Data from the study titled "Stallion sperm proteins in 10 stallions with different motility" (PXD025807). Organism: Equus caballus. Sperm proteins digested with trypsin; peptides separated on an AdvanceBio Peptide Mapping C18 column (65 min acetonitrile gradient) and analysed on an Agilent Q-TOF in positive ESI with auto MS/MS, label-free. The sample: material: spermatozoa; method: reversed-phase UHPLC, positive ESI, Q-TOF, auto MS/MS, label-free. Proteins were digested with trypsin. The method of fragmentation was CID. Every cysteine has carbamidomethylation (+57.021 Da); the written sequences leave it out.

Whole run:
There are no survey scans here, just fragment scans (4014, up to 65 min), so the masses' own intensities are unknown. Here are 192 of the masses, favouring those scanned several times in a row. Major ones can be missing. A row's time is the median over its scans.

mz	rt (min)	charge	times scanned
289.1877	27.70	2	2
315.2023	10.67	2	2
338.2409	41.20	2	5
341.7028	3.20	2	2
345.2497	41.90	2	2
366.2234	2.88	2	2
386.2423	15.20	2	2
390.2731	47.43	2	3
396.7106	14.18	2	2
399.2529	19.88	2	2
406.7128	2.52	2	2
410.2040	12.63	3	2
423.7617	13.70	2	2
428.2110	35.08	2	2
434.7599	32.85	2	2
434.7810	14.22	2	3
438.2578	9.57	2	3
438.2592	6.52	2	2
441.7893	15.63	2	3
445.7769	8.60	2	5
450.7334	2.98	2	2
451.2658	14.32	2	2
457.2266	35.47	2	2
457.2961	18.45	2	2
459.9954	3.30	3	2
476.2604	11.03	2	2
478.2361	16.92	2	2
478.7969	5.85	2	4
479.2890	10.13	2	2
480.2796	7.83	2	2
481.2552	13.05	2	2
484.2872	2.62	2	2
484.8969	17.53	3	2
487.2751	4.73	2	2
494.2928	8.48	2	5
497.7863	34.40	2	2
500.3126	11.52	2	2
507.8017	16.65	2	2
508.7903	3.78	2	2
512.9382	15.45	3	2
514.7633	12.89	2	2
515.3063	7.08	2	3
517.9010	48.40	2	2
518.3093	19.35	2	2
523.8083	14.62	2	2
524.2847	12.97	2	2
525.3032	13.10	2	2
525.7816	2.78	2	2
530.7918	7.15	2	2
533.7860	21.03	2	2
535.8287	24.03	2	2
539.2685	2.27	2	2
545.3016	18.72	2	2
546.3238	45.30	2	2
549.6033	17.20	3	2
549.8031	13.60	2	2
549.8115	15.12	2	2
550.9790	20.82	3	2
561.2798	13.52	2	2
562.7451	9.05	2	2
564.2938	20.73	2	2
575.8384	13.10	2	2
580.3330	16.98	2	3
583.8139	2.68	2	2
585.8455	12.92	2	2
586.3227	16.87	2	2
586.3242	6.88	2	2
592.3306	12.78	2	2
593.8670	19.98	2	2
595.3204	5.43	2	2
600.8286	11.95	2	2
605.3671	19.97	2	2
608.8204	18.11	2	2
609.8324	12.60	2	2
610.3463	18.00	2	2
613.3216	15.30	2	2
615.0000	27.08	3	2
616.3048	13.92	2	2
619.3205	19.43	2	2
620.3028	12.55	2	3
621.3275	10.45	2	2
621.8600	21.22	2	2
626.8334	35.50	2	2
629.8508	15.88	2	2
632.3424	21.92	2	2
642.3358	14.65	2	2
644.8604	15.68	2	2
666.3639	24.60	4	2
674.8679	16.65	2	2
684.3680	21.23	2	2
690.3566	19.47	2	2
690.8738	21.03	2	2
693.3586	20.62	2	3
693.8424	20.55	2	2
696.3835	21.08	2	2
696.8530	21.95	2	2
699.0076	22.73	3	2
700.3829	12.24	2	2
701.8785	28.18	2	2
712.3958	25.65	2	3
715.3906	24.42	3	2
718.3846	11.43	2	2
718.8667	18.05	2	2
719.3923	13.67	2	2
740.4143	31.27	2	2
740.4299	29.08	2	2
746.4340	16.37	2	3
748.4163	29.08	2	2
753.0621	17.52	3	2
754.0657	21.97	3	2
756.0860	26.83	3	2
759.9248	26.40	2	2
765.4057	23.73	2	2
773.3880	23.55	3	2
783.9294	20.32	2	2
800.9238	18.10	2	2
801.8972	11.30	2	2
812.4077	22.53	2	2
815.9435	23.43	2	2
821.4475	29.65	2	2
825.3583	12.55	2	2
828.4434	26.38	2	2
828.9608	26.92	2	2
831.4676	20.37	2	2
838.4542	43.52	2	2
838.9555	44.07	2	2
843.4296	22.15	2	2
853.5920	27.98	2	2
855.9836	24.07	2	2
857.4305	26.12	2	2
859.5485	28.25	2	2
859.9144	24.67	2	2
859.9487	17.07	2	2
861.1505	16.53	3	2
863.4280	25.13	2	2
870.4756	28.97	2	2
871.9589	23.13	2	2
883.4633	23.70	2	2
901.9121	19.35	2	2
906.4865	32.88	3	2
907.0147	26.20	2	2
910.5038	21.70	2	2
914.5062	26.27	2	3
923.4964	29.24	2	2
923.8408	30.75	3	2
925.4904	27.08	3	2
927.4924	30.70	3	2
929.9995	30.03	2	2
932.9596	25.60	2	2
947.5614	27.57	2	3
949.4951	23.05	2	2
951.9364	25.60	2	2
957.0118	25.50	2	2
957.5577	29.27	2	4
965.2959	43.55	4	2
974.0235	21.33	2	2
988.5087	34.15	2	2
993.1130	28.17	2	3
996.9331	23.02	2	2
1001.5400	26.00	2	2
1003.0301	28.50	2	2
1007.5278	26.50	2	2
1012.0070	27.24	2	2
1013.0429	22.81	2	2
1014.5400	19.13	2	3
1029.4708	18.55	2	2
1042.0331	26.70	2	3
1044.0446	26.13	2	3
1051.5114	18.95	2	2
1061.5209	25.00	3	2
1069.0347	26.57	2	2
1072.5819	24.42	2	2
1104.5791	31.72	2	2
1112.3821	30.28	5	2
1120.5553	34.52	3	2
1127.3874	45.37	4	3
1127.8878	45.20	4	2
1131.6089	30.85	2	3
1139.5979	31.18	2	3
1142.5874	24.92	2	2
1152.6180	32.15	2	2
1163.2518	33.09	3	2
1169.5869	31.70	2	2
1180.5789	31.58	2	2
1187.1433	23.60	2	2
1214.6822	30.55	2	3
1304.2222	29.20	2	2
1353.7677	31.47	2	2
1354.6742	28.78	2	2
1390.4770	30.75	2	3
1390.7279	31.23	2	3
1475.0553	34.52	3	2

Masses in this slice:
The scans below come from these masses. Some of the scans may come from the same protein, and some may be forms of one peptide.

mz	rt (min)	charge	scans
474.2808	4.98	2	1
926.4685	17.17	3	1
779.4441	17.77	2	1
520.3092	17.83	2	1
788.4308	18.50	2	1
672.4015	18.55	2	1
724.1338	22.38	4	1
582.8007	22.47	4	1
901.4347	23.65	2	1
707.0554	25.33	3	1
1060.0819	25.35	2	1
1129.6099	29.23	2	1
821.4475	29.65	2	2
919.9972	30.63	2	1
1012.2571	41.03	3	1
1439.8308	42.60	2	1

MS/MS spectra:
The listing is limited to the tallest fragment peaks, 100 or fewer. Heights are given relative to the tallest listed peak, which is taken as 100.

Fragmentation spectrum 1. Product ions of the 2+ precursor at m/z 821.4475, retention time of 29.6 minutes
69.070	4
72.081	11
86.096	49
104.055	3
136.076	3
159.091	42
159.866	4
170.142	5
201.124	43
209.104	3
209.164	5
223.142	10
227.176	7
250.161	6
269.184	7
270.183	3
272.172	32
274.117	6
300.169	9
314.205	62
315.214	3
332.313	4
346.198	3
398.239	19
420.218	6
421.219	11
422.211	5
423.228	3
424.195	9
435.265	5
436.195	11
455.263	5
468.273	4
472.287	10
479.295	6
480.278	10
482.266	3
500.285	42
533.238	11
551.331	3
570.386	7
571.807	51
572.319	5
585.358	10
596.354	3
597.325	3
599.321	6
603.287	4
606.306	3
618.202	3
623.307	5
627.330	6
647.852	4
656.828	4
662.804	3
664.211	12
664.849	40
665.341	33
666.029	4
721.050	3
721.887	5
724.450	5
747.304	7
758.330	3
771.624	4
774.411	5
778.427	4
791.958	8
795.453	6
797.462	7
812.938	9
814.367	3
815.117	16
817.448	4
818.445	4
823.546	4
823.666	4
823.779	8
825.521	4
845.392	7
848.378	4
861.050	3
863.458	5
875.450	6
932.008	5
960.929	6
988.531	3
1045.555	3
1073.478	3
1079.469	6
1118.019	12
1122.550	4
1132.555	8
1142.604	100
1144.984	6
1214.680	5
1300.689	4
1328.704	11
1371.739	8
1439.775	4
Proposed sequence: SLLWPGLTFFHAPR
Confidence in the match: almost certain, 99%
Other candidates: nothing close
Explained peaks: y2+ +PR (272.172) | y5+ +FHA (627.330) | y6+ +F (774.411) | y7+ +T (875.450) | y8+ +L (988.531) | y9+ +G (1045.555) | y10+ +P (1142.604) | y10++ (571.807) | y11+ +W (1328.704) | y11++ (664.849) | b2+ +SL (201.124) | b3+ +L (314.205) | b4+ +W (500.285) | a4+ (472.287) | p-NH3++ (812.938) | int HA (209.104) | int LL (227.176) | int LW (300.169) | immonium L/I (86.096) | immonium W (159.091)

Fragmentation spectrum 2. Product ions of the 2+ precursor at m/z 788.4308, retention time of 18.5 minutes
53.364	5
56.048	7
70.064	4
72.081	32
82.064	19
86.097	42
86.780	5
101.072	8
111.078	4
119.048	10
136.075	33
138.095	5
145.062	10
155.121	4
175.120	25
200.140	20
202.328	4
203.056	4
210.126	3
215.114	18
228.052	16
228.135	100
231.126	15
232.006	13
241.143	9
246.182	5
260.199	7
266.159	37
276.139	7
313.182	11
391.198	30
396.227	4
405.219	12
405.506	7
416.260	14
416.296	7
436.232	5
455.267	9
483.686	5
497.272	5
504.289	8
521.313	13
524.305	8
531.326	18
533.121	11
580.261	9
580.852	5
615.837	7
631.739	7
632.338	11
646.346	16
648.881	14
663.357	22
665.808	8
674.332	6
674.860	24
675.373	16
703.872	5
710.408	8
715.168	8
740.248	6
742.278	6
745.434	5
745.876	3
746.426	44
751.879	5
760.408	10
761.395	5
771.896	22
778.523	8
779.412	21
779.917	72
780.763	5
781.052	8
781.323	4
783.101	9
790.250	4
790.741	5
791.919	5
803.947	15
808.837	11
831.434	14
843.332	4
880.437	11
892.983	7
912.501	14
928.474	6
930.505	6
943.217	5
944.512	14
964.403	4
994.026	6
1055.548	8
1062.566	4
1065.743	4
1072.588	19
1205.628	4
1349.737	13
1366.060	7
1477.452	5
Proposed sequence: QVYIQLANDDKIR
Confidence in the match: almost certain, 98%
Other candidates: nothing close
Explained peaks: y1+ +R (175.120) | y3+ +KI (416.296) | y4+ +D (531.326) | y5+ +D (646.346) | y6+ +N (760.408) | y7+ +A (831.434) | y8+ +L (944.512) | y9+ +Q (1072.588) | y11++ +YI (674.860) | b2+ +QV (228.135) | b3+ +Y (391.198) | b4+ +I (504.289) | b5+ +Q (632.338) | b6+ +L (745.434) | b8+ +AN (930.505) | y9-NH3+ (1055.548) | b2-H2O+ (210.126) | b8-H2O+ (912.501) | a1+ (101.072) | a2+ (200.140) | p-H2O++ (779.412) | p-NH3++ (779.917) | immonium V (72.081) | immonium L/I (86.097) | immonium Y (136.075)

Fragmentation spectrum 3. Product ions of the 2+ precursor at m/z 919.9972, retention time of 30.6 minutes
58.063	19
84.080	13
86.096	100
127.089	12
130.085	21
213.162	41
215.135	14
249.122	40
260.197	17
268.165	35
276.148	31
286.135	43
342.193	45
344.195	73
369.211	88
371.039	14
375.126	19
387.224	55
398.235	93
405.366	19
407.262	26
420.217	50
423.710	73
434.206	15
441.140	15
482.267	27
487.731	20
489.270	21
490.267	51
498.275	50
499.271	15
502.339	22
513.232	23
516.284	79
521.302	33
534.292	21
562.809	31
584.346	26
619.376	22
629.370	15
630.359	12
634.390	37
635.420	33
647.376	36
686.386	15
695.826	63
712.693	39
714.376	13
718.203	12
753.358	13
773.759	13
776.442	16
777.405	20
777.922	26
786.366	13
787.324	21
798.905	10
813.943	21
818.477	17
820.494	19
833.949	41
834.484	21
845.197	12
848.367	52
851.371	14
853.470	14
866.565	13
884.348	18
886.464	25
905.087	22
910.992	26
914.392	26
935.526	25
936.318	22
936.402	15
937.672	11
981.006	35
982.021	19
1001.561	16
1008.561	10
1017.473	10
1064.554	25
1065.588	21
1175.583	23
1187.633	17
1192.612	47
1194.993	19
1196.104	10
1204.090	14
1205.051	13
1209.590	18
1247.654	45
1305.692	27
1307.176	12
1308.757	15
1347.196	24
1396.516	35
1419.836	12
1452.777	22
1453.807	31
Proposed sequence: ATITFIQEDSVLNFLK
Confidence in the match: almost certain, 99%
Other candidates: nothing close
Explained peaks: y2+ +LK (260.197) | y3+ +F (407.262) | y4+ +N (521.302) | y5+ +L (634.390) | y7+ +SV (820.494) | y8+ +D (935.526) | y9+ +E (1064.554) | y10+ +Q (1192.612) | y11+ +I (1305.692) | y12+ +F (1452.777) | y13++ +T (777.405) | y14++ +I (833.949) | b4+ (387.224) | b5+ +F (534.292) | b6+ +I (647.376) | y1-NH3+ (130.085) | y10-NH3+ (1175.583) | b3-H2O+ (268.165) | b4-H2O+ (369.211) | b5-H2O+ (516.284) | b6-H2O+ (629.370) | b8-H2O+ (886.464) | a6+ (619.376) | p-H2O++ (910.992) | int TFIQ (490.267) | immonium K-NH3 (84.080) | immonium L/I (86.096)

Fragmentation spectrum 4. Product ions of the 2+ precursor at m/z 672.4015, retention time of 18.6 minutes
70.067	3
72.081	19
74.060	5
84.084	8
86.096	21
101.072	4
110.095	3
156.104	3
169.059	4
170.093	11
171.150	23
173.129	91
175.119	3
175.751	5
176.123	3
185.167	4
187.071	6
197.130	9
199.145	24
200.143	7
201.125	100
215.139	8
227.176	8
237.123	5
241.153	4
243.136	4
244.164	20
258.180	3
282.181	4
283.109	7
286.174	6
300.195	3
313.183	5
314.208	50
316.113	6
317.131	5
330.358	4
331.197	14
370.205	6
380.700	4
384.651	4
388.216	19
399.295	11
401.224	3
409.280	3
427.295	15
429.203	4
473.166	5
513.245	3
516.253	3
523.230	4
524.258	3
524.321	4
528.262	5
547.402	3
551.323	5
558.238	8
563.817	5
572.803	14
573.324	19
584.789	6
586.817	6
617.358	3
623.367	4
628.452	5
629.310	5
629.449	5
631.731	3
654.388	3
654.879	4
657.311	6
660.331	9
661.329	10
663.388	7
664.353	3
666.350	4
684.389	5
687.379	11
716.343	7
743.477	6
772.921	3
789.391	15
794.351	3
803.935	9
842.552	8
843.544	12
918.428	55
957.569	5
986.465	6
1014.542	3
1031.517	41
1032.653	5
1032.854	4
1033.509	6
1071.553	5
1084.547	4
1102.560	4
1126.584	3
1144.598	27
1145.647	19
Proposed sequence: VVSTDVDVILRK
Confidence in the match: almost certain, 98%
Other candidates: nothing close
Explained peaks: y5+ (628.452) | y6+ +D (743.477) | y7+ +V (842.552) | y8+ +D (957.569) | y10+ +ST (1145.647) | y10++ (573.324) | b2+ +VV (199.145) | b3+ +S (286.174) | b7+ (716.343) | a2+ (171.150) | a3+ (258.180) | p-H2O++ (663.388) | immonium V (72.081) | immonium T (74.060) | immonium L/I (86.096)
Looks chimeric with: TVIIEQSWGSPK/2 at m/z 672.86, with y2+ (244.164) | b3+ (314.208) | y3+ (331.197) | y4+ (388.216) | y6+ (661.329) | b6+ (684.389) | y7+ (789.391) | y8+ (918.428) | y9+ (1031.517) | y10+ (1144.598)

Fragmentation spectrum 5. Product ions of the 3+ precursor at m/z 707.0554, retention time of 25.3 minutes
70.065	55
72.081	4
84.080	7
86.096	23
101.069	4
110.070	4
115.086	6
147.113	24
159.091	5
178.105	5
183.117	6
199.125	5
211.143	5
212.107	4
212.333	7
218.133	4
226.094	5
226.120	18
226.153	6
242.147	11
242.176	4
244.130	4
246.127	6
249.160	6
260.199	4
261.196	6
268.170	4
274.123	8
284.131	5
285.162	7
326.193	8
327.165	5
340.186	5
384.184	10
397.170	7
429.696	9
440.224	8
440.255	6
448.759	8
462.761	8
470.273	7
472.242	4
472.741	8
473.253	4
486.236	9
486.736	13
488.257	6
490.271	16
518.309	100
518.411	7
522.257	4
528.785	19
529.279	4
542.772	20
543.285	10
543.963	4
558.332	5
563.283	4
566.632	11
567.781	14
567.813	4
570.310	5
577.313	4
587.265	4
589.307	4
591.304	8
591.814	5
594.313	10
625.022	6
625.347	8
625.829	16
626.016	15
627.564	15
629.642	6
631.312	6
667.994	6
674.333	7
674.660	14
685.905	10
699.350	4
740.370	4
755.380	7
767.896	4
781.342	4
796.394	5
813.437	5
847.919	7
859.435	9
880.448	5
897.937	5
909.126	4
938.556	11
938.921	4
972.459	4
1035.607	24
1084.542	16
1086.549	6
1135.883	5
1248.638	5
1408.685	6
Proposed sequence: PQTDKQICIPPELPELLK
Confidence in the match: highly likely, 90%
Other candidates: nothing close
Explained peaks: y1+ +K (147.113) | y2+ +L (260.199) | y8+ (938.556) | y9+ +P (1035.607) | y9++ (518.309) | b2+ +PQ (226.120) | b3+ +T (327.165) | b8++ (486.236) | b9+ +I (1084.542) | b9++ (542.772) | b10++ +P (591.304) | b11-NH3++ (631.312) | int PEL (340.186) | immonium P (70.065) | immonium K-NH3 (84.080) | immonium L/I (86.096)

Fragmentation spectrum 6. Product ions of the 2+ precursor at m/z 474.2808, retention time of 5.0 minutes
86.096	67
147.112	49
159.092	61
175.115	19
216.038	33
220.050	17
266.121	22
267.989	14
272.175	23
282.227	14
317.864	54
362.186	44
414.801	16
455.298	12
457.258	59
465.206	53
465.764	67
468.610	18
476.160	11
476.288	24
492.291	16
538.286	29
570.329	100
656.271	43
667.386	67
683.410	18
Proposed sequence: unassigned

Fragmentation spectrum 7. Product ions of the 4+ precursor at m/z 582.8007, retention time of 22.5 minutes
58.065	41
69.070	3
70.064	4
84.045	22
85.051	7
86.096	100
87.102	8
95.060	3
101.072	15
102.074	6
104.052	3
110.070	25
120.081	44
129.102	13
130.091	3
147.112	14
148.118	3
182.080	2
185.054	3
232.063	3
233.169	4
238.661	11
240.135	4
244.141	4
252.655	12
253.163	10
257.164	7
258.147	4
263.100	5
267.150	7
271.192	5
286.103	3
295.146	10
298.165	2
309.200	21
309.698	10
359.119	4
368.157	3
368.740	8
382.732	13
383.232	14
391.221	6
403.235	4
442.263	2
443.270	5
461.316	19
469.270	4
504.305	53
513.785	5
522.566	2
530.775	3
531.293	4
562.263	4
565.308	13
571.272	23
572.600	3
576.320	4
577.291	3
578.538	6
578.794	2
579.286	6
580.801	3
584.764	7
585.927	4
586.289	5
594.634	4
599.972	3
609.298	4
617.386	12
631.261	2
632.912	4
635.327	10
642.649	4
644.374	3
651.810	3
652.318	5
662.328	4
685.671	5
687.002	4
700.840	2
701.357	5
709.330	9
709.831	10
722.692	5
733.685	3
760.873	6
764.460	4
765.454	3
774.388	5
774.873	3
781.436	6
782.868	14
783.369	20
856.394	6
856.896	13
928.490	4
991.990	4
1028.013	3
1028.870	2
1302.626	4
Proposed sequence: IRPHIFFDDQMFHIQGAQK
Confidence in the match: almost certain, 99%
Other candidates: nothing close
Explained peaks: y1+ +K (147.112) | y4+ +GAQ (403.235) | y5+ +Q (531.293) | y6+ +I (644.374) | y7+ +H (781.436) | y7++ (391.221) | y8+ +F (928.490) | y11+ +DQM (1302.626) | y11++ (651.810) | y12++ +D (709.330) | y13++ +F (782.868) | y14++ +F (856.394) | y14+++ (571.272) | y17+++ +PHI (687.002) | b4+ (504.305) | b4++ (252.655) | b5+ +I (617.386) | b5++ (309.200) | b6+ +F (764.460) | b6++ (382.732) | b8++ +FD (513.785) | b10++ +DQ (635.327) | b11++ +M (700.840) | b12++ +F (774.388) | b13+++ +H (562.263) | b14+++ +I (599.972) | b15+++ +Q (642.649) | b16++ +G (991.990) | y1-H2O+ (129.102) | y2-H2O+ (257.164) | y2-NH3+ (258.147) | b2-NH3+ (253.163) | b4-NH3++ (244.141) | p-NH3++++ (578.538) | int FF-CO (267.150) | int FF (295.146) | int DDQ (359.119) | immonium P (70.064) | immonium Q-NH3 (84.045) | immonium L/I (86.096) | immonium Q (101.072) | immonium M (104.052) | immonium H (110.070) | immonium F (120.081) | p-NH3++++ iso1 (578.794) | y12++ iso1 (709.831) | y13++ iso1 (783.369) | y14++ iso1 (856.896)

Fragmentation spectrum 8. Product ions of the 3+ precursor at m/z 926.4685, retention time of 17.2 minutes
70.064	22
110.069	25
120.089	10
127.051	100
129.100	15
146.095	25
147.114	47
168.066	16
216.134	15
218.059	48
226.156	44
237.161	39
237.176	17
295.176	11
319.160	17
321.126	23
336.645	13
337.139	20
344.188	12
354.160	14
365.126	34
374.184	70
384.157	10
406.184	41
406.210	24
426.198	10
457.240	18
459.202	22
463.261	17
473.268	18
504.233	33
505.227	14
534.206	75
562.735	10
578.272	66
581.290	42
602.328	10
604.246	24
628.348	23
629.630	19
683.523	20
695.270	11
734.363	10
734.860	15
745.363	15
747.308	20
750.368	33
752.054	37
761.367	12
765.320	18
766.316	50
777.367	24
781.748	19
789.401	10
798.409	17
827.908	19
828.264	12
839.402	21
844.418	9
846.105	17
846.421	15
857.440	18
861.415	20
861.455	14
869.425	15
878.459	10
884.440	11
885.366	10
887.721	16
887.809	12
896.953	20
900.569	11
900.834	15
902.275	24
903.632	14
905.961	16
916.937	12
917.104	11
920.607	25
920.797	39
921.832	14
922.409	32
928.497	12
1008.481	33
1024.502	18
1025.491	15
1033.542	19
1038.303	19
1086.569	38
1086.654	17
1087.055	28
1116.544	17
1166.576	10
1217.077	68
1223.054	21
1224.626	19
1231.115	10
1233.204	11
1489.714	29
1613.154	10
Proposed sequence: CGFAGLPKPTHNVSSTVGKPYMETAK
Confidence in the match: highly likely, 90%
Other candidates: nothing close
Explained peaks: y1+ +K (147.114) | y7+ (839.402) | y9+ +GK (1024.502) | y11+ +TV (1224.626) | y20++ (1086.569) | b2+ +CG (218.059) | b3+ +F (365.126) | b11+ (1166.576) | b15++ (777.367) | b16++ +T (827.908) | b18++ +VG (905.961) | y17-NH3++ (916.937) | b18-H2O++ (896.953) | a3+ (337.139) | p-NH3+++ (920.797) | immonium P (70.064) | immonium H (110.069)

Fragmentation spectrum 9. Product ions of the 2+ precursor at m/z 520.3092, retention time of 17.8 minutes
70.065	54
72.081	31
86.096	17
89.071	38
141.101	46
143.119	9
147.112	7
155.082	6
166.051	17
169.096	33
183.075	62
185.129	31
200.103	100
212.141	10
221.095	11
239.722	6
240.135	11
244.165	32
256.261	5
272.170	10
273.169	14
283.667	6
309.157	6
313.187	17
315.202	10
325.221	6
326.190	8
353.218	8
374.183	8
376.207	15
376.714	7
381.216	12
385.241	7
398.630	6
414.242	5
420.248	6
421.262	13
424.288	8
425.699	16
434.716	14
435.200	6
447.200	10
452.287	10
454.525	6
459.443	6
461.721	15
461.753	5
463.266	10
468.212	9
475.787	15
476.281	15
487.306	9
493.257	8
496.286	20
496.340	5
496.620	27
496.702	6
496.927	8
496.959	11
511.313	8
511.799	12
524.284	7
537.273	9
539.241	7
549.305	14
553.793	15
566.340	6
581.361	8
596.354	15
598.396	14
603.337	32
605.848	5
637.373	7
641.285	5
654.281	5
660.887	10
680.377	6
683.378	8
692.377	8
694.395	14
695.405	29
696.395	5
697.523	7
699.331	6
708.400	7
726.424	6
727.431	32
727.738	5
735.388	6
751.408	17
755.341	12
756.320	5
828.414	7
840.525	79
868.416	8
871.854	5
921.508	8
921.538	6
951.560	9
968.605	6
Proposed sequence: AQLEGIIAPK
Confidence in the match: almost certain, 99%
Other candidates: nothing close
Explained peaks: y1+ +K (147.112) | y2+ +P (244.165) | y3+ +A (315.202) | y6+ +GII (598.396) | y7+ +E (727.431) | y8+ +L (840.525) | b2+ +AQ (200.103) | b3+ +L (313.187) | y6-NH3+ (581.361) | y9-NH3+ (951.560) | y9-H2O++ (475.787) | y9-NH3++ (476.281) | b2-NH3+ (183.075) | b7-NH3+ (708.400) | p-H2O++ (511.313) | p-NH3++ (511.799) | immonium P (70.065) | immonium L/I (86.096)

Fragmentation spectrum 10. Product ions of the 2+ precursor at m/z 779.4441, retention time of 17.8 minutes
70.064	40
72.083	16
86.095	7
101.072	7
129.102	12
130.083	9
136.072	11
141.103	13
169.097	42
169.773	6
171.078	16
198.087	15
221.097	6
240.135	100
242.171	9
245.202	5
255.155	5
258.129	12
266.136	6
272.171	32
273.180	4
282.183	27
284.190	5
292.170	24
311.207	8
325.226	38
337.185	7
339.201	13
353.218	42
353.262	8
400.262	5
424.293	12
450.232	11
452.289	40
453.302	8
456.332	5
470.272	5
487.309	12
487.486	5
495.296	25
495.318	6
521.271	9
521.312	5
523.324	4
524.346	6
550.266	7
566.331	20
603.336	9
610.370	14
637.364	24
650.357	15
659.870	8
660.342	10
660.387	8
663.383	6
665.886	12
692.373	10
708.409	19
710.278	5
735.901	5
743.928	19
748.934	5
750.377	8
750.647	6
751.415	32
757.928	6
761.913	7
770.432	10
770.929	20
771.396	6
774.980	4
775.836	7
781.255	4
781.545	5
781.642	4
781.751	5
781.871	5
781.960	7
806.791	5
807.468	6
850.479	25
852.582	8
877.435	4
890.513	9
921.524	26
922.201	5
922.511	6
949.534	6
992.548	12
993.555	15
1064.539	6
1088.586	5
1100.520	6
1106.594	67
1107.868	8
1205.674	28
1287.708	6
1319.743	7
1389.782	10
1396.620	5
Proposed sequence: APLGRAVPGLPGAEPR
Confidence in the match: highly likely, 90%
Other candidates: nothing close
Explained peaks: y2+ +PR (272.171) | y10+ (992.548) | y14+ (1389.782) | y15++ +P (743.928) | b2+ +AP (169.097) | b3+ +L (282.183) | b4+ +G (339.201) | b5+ +R (495.296) | b6+ +A (566.331) | a2+ (141.103) | a4+ (311.207) | p-H2O++ (770.432) | p-NH3++ (770.929) | immonium P (70.064) | immonium V (72.083) | immonium L/I (86.095)

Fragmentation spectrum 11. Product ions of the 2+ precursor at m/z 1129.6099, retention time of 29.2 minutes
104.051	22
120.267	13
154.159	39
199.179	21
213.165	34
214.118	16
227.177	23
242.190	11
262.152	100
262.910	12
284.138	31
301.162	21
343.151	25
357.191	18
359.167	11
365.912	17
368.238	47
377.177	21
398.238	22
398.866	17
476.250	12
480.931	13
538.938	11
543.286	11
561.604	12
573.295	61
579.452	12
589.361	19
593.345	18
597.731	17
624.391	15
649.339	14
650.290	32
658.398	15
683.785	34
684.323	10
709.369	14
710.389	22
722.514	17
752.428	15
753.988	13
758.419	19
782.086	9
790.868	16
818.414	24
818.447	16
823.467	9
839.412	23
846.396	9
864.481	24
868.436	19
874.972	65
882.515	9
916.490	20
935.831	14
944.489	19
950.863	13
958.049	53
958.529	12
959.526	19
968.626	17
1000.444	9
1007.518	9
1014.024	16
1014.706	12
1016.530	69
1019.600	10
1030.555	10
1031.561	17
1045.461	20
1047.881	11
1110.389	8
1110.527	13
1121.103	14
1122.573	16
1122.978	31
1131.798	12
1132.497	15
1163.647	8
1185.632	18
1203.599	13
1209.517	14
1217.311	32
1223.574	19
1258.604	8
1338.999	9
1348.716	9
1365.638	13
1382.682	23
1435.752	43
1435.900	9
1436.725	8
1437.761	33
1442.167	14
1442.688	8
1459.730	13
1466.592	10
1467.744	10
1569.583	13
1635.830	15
Proposed sequence: LLPWLEASFTAASLGKPVDSR
Confidence in the match: almost certain, 99%
Other candidates: nothing close
Explained peaks: y2+ +SR (262.152) | y3+ +D (377.177) | y4+ +V (476.250) | y5+ +P (573.295) | y7+ +GK (758.419) | y9+ +SL (958.529) | y13+ (1348.716) | y14+ +S (1435.752) | y16+ +EA (1635.830) | y16++ (818.414) | y17++ +L (874.972) | y19++ +PW (1016.530) | b2+ +LL (227.177) | b6+ (752.428) | b7+ +A (823.467) | y3-H2O+ (359.167) | y14-H2O++ (709.369) | y19-H2O++ (1007.518) | a2+ (199.179) | p-NH3++ (1121.103)

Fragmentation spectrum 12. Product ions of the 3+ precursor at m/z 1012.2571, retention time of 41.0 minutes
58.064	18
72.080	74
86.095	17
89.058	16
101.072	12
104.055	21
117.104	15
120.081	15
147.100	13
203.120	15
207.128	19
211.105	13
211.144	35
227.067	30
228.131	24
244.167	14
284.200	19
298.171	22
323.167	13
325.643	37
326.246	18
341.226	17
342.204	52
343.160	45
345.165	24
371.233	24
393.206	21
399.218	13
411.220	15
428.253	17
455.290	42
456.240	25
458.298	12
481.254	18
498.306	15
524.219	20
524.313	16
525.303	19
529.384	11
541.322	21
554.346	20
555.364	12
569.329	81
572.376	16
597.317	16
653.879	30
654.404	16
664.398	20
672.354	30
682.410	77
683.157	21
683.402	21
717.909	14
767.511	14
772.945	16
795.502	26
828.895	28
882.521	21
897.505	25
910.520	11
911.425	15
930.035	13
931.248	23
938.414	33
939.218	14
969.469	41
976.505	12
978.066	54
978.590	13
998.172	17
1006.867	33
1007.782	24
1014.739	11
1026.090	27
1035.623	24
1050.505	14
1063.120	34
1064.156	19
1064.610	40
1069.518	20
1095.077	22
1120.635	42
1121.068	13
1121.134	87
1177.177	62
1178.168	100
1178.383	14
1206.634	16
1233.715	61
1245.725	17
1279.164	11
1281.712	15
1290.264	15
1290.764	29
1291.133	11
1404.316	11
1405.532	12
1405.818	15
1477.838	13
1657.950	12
Proposed sequence: VQDLLLLDVAPLSLGLETAGGVMTVLIKR
Confidence in the match: highly likely, 90%
Other candidates: nothing close
Explained peaks: y4+ (529.384) | y12+ (1245.725) | y15++ +GLE (772.945) | y16+ +L (1657.950) | y19++ +PLS (978.066) | y21++ +VA (1063.120) | y22++ +D (1120.635) | y23++ +L (1177.177) | y24++ +L (1233.715) | y25++ +L (1290.264) | y27++ +DL (1404.316) | b2+ +VQ (228.131) | b3+ +D (343.160) | b4+ +L (456.240) | b5+ +L (569.329) | b6+ +L (682.410) | b7+ +L (795.502) | b8+ +D (910.520) | b12+ (1290.764) | b2-NH3+ (211.105) | b6-H2O+ (664.398) | a4+ (428.253) | a8+ (882.521) | int DLL (342.204) | immonium V (72.080) | immonium L/I (86.095) | immonium M (104.055) | y22++ iso1 (1121.134)

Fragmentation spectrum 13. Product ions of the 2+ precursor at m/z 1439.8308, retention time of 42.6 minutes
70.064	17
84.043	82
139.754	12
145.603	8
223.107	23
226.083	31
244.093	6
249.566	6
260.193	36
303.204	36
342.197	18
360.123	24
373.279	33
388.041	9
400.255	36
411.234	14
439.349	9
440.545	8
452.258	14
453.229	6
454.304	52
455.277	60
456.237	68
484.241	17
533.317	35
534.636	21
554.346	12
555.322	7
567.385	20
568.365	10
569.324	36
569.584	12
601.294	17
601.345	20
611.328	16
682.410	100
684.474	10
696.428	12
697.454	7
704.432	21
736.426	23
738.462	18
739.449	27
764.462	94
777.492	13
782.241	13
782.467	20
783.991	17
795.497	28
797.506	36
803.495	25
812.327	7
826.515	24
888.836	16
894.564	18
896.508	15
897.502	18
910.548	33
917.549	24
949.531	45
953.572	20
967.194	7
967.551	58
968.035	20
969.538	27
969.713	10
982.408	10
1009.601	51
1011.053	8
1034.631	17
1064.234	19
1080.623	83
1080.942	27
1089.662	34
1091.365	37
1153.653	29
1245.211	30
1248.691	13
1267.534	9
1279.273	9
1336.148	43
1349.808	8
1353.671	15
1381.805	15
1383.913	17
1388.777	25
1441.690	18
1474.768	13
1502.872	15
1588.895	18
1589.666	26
Compared with scan 12, this peptide measures about 156.10 Da lighter. The peaks in common include that scan's b4+, b5+, b6+ and b7+. Moved by the same mass: scan 12's y4+ to 373.279 (y3+ here).
Proposed sequence: VQDLLLLDVAPLSLGLETAGGVMTVLIK
Confidence in the match: highly likely, 90%
Other candidates: nothing close
Explained peaks: y2+ +IK (260.193) | y3+ +L (373.279) | y6+ +MTV (704.432) | y7+ +V (803.495) | y9+ +GG (917.549) | y14+ (1388.777) | y16+ +SL (1588.895) | b4+ (456.237) | b5+ +L (569.324) | b6+ +L (682.410) | b7+ +L (795.497) | b9+ +DV (1009.601) | b10+ +A (1080.623) | y27-NH3++ (1381.805) | b7-H2O+ (777.492) | immonium P (70.064) | immonium E-H2O (84.043)

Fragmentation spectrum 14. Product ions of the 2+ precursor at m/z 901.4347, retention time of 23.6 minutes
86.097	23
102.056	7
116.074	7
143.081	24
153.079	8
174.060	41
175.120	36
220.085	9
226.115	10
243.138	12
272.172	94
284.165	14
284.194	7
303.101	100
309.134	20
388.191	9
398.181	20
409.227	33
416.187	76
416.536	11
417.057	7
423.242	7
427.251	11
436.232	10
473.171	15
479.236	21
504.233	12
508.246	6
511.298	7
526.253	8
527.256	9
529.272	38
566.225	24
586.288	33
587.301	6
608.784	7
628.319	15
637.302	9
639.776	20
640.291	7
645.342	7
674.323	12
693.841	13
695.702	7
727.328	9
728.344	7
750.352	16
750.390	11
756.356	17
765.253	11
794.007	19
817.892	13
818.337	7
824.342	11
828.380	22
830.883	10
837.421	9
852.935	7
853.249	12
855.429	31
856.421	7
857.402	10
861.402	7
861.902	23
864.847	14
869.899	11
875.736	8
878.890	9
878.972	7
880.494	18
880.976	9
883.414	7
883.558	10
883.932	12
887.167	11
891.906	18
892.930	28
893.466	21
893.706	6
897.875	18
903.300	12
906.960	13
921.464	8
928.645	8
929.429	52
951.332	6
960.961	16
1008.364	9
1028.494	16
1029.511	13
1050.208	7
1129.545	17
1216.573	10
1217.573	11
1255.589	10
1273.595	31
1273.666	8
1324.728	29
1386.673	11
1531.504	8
Proposed sequence: (+42.01)-MELLGSTVTTSCAHPR
Confidence in the match: almost certain, 99%
Other candidates: nothing close
Explained peaks: y1+ +R (175.120) | y2+ +P (272.172) | y3+ +H (409.227) | y5+ +CA (640.291) | y6+ +S (727.328) | y7+ +T (828.380) | y8+ +T (929.429) | y9+ +V (1028.494) | y10+ +T (1129.545) | y11+ +S (1216.573) | y11++ (608.784) | y12+ +G (1273.595) | y12++ (637.302) | y13+ +L (1386.673) | y13++ (693.841) | y14++ +L (750.390) | b1+ +(+42.01)-M (174.060) | b2+ +E (303.101) | b3+ +L (416.187) | b4+ +L (529.272) | b5+ +G (586.288) | y12-H2O+ (1255.589) | b3-H2O+ (398.181) | b7-H2O+ (756.356) | b8-H2O+ (855.429) | a3+ (388.191) | p-NH3++ (892.930) | immonium L/I (86.097) | immonium E (102.056) | y11+ iso1 (1217.573)

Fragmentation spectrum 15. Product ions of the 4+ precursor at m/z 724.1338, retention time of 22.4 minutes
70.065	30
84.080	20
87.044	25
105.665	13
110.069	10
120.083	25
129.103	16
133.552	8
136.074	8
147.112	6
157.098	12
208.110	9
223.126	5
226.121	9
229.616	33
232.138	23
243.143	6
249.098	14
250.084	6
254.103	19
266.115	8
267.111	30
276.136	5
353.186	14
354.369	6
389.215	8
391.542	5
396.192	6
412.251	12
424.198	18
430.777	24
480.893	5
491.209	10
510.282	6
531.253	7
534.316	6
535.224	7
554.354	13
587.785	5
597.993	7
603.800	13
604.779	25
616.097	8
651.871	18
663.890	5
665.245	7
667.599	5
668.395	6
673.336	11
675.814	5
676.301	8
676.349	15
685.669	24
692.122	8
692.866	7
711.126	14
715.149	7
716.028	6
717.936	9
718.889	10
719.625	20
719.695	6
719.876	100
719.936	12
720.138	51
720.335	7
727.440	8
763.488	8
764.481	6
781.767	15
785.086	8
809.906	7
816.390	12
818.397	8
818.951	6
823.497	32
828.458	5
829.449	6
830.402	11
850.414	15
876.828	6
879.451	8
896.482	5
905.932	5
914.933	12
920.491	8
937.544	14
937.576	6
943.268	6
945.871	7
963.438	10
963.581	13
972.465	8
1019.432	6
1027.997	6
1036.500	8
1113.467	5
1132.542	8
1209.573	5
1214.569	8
Proposed sequence: EHGLDKFFQHEALFENKPLAQGPLK
Confidence in the match: highly likely, 90%
Other candidates: nothing close
Explained peaks: y1+ +K (147.112) | y8+ (823.497) | y8++ (412.251) | y16++ (896.482) | y16+++ (597.993) | b2+ +EH (267.111) | b12++ (720.335) | b14++ +LF (850.414) | b15++ +E (914.933) | y1-H2O+ (129.103) | y15-H2O++ (818.951) | b2-H2O+ (249.098) | b11-H2O++ (675.814) | b11-NH3++ (676.301) | b15-H2O++ (905.932) | b16-NH3++ (963.438) | b19-NH3++ (1132.542) | p-H2O++++ (719.625) | p-NH3++++ (719.876) | immonium P (70.065) | immonium K-NH3 (84.080) | immonium H (110.069) | immonium F (120.083)

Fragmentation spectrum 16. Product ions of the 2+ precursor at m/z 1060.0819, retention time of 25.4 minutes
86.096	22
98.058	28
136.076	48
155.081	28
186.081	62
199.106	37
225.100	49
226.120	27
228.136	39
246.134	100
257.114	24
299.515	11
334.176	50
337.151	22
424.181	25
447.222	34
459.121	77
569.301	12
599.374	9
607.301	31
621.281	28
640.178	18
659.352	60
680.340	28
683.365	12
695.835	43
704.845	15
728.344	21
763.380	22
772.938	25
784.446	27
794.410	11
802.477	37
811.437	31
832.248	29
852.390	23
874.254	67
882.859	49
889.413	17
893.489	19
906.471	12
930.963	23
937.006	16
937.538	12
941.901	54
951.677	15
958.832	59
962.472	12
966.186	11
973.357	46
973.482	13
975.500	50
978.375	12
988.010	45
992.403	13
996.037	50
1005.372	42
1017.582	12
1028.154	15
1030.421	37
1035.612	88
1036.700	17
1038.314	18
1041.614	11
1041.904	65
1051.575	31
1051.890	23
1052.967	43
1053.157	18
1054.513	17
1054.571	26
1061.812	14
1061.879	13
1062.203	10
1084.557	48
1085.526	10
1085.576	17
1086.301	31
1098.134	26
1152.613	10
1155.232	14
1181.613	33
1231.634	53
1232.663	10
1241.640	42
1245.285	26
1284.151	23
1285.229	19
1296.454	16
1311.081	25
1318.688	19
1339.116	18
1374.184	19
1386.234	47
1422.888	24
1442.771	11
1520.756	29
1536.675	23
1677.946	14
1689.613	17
The same neutral mass as scan 5, in a different charge state and at about the same time. The peaks in common include scan 5's b2+, b9+ and y9+.
Proposed sequence: PQTDKQICIPPELPELLK
Confidence in the match: highly likely, 90%
Other candidates: nothing close
Explained peaks: y5+ (599.374) | y9+ (1035.612) | y14+ (1677.946) | b2+ +PQ (226.120) | b7+ (811.437) | b9+ +CI (1084.557) | b10+ +P (1181.613) | b13+ +PEL (1520.756) | y9-H2O+ (1017.582) | b4-H2O+ (424.181) | b6-H2O+ (680.340) | b7-NH3+ (794.410) | b12-NH3++ (695.835) | p-NH3++ (1051.575) | immonium L/I (86.096)

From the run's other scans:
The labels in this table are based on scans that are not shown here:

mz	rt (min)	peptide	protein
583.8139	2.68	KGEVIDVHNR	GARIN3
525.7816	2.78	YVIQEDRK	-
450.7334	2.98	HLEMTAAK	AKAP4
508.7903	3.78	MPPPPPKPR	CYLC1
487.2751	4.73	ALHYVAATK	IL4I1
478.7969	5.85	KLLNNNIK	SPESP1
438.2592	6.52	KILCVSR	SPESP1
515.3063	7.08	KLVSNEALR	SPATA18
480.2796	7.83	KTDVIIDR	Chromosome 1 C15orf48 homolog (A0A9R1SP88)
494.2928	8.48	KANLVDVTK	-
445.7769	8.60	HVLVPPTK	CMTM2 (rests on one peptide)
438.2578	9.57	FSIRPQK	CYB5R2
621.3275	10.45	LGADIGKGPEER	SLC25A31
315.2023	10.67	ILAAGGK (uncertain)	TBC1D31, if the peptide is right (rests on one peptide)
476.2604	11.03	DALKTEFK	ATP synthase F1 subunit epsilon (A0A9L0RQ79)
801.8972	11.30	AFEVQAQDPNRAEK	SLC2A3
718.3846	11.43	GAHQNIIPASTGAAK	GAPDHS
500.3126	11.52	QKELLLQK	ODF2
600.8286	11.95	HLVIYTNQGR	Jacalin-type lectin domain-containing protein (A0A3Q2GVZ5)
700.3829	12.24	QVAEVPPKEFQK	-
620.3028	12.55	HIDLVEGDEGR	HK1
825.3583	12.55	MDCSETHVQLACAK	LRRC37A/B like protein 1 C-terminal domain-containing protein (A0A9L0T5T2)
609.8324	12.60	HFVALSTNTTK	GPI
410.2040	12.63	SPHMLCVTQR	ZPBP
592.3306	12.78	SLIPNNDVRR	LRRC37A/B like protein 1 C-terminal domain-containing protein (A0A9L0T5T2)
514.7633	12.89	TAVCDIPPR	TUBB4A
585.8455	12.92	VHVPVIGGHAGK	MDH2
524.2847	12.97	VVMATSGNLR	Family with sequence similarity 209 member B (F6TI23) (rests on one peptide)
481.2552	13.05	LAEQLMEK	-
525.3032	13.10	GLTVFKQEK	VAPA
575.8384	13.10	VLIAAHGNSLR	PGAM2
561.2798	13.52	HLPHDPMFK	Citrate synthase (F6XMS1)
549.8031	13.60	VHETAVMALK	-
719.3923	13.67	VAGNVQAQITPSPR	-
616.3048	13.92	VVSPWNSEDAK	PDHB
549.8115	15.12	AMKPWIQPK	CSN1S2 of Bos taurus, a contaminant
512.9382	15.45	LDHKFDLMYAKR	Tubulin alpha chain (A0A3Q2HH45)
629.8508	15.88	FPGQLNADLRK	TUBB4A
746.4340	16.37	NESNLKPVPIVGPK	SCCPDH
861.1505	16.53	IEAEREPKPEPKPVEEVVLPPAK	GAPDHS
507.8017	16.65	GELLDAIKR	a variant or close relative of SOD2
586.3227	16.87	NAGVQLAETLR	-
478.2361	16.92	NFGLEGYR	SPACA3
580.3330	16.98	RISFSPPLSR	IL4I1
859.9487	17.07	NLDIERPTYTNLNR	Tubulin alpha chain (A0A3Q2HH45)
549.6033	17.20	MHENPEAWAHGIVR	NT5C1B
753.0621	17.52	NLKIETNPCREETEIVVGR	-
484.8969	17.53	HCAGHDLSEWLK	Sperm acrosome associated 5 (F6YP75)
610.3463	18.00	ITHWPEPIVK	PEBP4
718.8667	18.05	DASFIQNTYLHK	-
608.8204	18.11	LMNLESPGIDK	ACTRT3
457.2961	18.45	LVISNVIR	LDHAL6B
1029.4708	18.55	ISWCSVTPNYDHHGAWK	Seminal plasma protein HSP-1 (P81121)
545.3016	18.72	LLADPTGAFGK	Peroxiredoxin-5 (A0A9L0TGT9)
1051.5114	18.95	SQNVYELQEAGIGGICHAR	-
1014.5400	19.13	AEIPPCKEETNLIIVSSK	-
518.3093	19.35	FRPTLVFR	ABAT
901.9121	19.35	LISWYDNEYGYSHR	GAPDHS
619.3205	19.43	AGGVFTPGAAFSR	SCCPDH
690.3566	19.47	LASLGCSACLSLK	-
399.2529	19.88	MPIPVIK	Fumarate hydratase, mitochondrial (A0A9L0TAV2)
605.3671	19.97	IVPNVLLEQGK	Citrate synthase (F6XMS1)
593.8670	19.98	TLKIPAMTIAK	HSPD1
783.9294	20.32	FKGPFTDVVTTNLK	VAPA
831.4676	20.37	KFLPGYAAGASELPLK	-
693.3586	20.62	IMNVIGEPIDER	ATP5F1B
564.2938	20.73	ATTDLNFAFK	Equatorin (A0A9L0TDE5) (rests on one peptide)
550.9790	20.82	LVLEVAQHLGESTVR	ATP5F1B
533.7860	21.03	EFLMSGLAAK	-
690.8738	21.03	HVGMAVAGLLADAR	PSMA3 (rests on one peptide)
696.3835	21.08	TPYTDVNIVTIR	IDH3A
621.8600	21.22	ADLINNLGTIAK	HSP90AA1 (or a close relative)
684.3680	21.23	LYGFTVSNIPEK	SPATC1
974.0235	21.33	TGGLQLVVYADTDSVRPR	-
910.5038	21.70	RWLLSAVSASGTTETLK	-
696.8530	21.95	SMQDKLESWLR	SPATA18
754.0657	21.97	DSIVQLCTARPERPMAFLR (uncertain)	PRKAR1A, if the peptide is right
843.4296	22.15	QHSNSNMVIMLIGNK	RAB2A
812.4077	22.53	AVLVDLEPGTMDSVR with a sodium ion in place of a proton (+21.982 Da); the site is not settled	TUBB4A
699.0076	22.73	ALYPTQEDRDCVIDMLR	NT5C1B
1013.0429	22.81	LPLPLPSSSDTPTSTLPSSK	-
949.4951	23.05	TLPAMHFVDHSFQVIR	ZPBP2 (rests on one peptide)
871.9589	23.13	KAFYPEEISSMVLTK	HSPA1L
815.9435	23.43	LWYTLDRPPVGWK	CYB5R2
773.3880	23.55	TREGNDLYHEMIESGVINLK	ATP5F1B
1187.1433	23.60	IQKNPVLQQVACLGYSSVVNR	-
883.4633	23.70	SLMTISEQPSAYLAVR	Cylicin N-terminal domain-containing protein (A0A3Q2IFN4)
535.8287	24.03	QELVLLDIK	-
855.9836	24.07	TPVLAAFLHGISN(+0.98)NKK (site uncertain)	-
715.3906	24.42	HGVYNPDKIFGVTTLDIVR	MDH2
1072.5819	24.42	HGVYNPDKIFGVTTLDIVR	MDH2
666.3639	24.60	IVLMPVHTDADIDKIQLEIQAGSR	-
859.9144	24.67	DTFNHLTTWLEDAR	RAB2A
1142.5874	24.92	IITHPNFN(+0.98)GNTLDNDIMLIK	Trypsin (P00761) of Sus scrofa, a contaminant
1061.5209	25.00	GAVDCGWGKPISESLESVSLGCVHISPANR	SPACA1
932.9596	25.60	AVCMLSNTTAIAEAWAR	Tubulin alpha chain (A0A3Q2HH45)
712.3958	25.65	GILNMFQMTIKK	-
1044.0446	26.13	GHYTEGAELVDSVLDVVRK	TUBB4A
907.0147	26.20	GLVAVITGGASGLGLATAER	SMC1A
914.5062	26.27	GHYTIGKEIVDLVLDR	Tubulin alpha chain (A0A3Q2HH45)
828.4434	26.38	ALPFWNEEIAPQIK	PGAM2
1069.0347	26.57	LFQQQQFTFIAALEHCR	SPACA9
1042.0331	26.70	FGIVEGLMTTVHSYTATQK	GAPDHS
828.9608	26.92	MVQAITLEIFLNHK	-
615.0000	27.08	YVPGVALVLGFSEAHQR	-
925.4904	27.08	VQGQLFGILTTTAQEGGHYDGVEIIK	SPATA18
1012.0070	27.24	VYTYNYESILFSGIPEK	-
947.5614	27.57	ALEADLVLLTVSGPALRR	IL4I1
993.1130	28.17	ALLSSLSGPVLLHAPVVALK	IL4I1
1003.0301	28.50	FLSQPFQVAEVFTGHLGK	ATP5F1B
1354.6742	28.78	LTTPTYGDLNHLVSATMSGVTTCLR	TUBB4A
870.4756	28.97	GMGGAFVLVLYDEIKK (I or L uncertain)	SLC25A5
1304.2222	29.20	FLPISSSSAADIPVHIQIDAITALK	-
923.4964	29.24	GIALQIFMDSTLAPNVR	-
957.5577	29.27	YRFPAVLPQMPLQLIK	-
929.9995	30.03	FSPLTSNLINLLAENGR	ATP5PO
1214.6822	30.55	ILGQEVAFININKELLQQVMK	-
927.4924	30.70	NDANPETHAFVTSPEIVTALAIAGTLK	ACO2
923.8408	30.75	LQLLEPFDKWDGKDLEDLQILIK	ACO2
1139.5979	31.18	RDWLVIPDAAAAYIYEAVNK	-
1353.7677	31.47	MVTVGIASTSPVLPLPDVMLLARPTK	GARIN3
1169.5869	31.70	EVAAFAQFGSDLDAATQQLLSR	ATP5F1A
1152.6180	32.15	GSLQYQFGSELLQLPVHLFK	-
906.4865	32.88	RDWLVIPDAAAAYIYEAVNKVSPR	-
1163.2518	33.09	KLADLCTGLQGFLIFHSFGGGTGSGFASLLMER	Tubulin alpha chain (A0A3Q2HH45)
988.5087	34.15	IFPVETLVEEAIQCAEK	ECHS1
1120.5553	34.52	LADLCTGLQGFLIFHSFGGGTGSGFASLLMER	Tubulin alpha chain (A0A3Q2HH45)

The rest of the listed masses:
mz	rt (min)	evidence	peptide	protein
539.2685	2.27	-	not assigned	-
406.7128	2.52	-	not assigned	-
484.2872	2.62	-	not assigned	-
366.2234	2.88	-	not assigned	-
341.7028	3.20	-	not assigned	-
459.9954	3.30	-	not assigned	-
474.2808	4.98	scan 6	not assigned	-
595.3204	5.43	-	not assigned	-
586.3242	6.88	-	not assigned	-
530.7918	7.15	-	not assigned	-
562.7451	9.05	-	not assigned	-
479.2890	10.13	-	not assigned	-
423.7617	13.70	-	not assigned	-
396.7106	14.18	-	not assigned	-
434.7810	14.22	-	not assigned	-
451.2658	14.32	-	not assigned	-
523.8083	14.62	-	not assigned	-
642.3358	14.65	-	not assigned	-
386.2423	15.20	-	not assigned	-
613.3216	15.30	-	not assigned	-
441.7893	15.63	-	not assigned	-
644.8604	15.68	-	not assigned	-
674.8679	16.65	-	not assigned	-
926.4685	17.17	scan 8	CGFAGLPKPTHNVSSTVGKPYMETAK	ACTL7A
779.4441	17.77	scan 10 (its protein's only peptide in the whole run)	APLGRAVPGLPGAEPR	TBPL1 (rests on one peptide)
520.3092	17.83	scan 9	AQLEGIIAPK	DNALI1
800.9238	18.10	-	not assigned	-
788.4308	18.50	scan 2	QVYIQLANDDKIR	TFAM
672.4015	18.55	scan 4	VVSTDVDVILRK	ABHD10
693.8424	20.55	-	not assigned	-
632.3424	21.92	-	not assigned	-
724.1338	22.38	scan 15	EHGLDKFFQHEALFENKPLAQGPLK	NT5C1B
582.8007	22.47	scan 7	IRPHIFFDDQMFHIQGAQK	NT5C1B
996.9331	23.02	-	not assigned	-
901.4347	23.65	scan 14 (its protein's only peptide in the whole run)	(+42.01)-MELLGSTVTTSCAHPR	TEKT3 (rests on one peptide)
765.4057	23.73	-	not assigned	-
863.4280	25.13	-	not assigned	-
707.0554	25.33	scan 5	PQTDKQICIPPELPELLK	ROPN1
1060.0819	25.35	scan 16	PQTDKQICIPPELPELLK	ROPN1
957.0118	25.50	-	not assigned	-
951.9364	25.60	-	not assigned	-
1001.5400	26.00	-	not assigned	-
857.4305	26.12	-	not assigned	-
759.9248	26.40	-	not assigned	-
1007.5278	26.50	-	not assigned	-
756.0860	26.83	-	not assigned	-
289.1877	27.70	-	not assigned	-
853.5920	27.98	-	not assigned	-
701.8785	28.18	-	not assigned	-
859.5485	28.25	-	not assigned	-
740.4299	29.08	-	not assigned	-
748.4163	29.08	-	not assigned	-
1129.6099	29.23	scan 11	LLPWLEASFTAASLGKPVDSR	SPATA18
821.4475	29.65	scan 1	SLLWPGLTFFHAPR	RSPH9
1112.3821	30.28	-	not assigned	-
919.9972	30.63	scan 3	ATITFIQEDSVLNFLK	TTC39D
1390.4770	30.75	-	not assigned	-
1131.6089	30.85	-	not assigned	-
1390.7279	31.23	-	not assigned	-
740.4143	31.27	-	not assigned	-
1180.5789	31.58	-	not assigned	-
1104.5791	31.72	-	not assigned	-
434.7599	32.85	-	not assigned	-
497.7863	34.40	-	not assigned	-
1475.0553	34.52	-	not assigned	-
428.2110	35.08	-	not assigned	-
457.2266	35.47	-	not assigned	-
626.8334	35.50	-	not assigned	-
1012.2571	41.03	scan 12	VQDLLLLDVAPLSLGLETAGGVMTVLIKR	HSPA1L
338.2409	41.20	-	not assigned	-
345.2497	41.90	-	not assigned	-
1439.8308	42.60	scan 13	VQDLLLLDVAPLSLGLETAGGVMTVLIK	HSPA1L
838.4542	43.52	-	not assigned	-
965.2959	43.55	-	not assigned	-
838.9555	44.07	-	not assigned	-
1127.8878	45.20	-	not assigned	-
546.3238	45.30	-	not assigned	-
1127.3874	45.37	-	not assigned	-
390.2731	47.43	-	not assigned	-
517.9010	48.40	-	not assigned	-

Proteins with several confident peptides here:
- Scans 7 and 15: 2 peptides of 5'-nucleotidase, cytosolic IB (NT5C1B, F7AJ59). These scans cover residues 478-502 and 572-590 of its 608 residues.
- Scans 12 and 13: 2 peptides of Heat shock 70 kDa protein 1-like (HSPA1L, F7D7T6). These scans cover residues 390-418 of its 641 residues.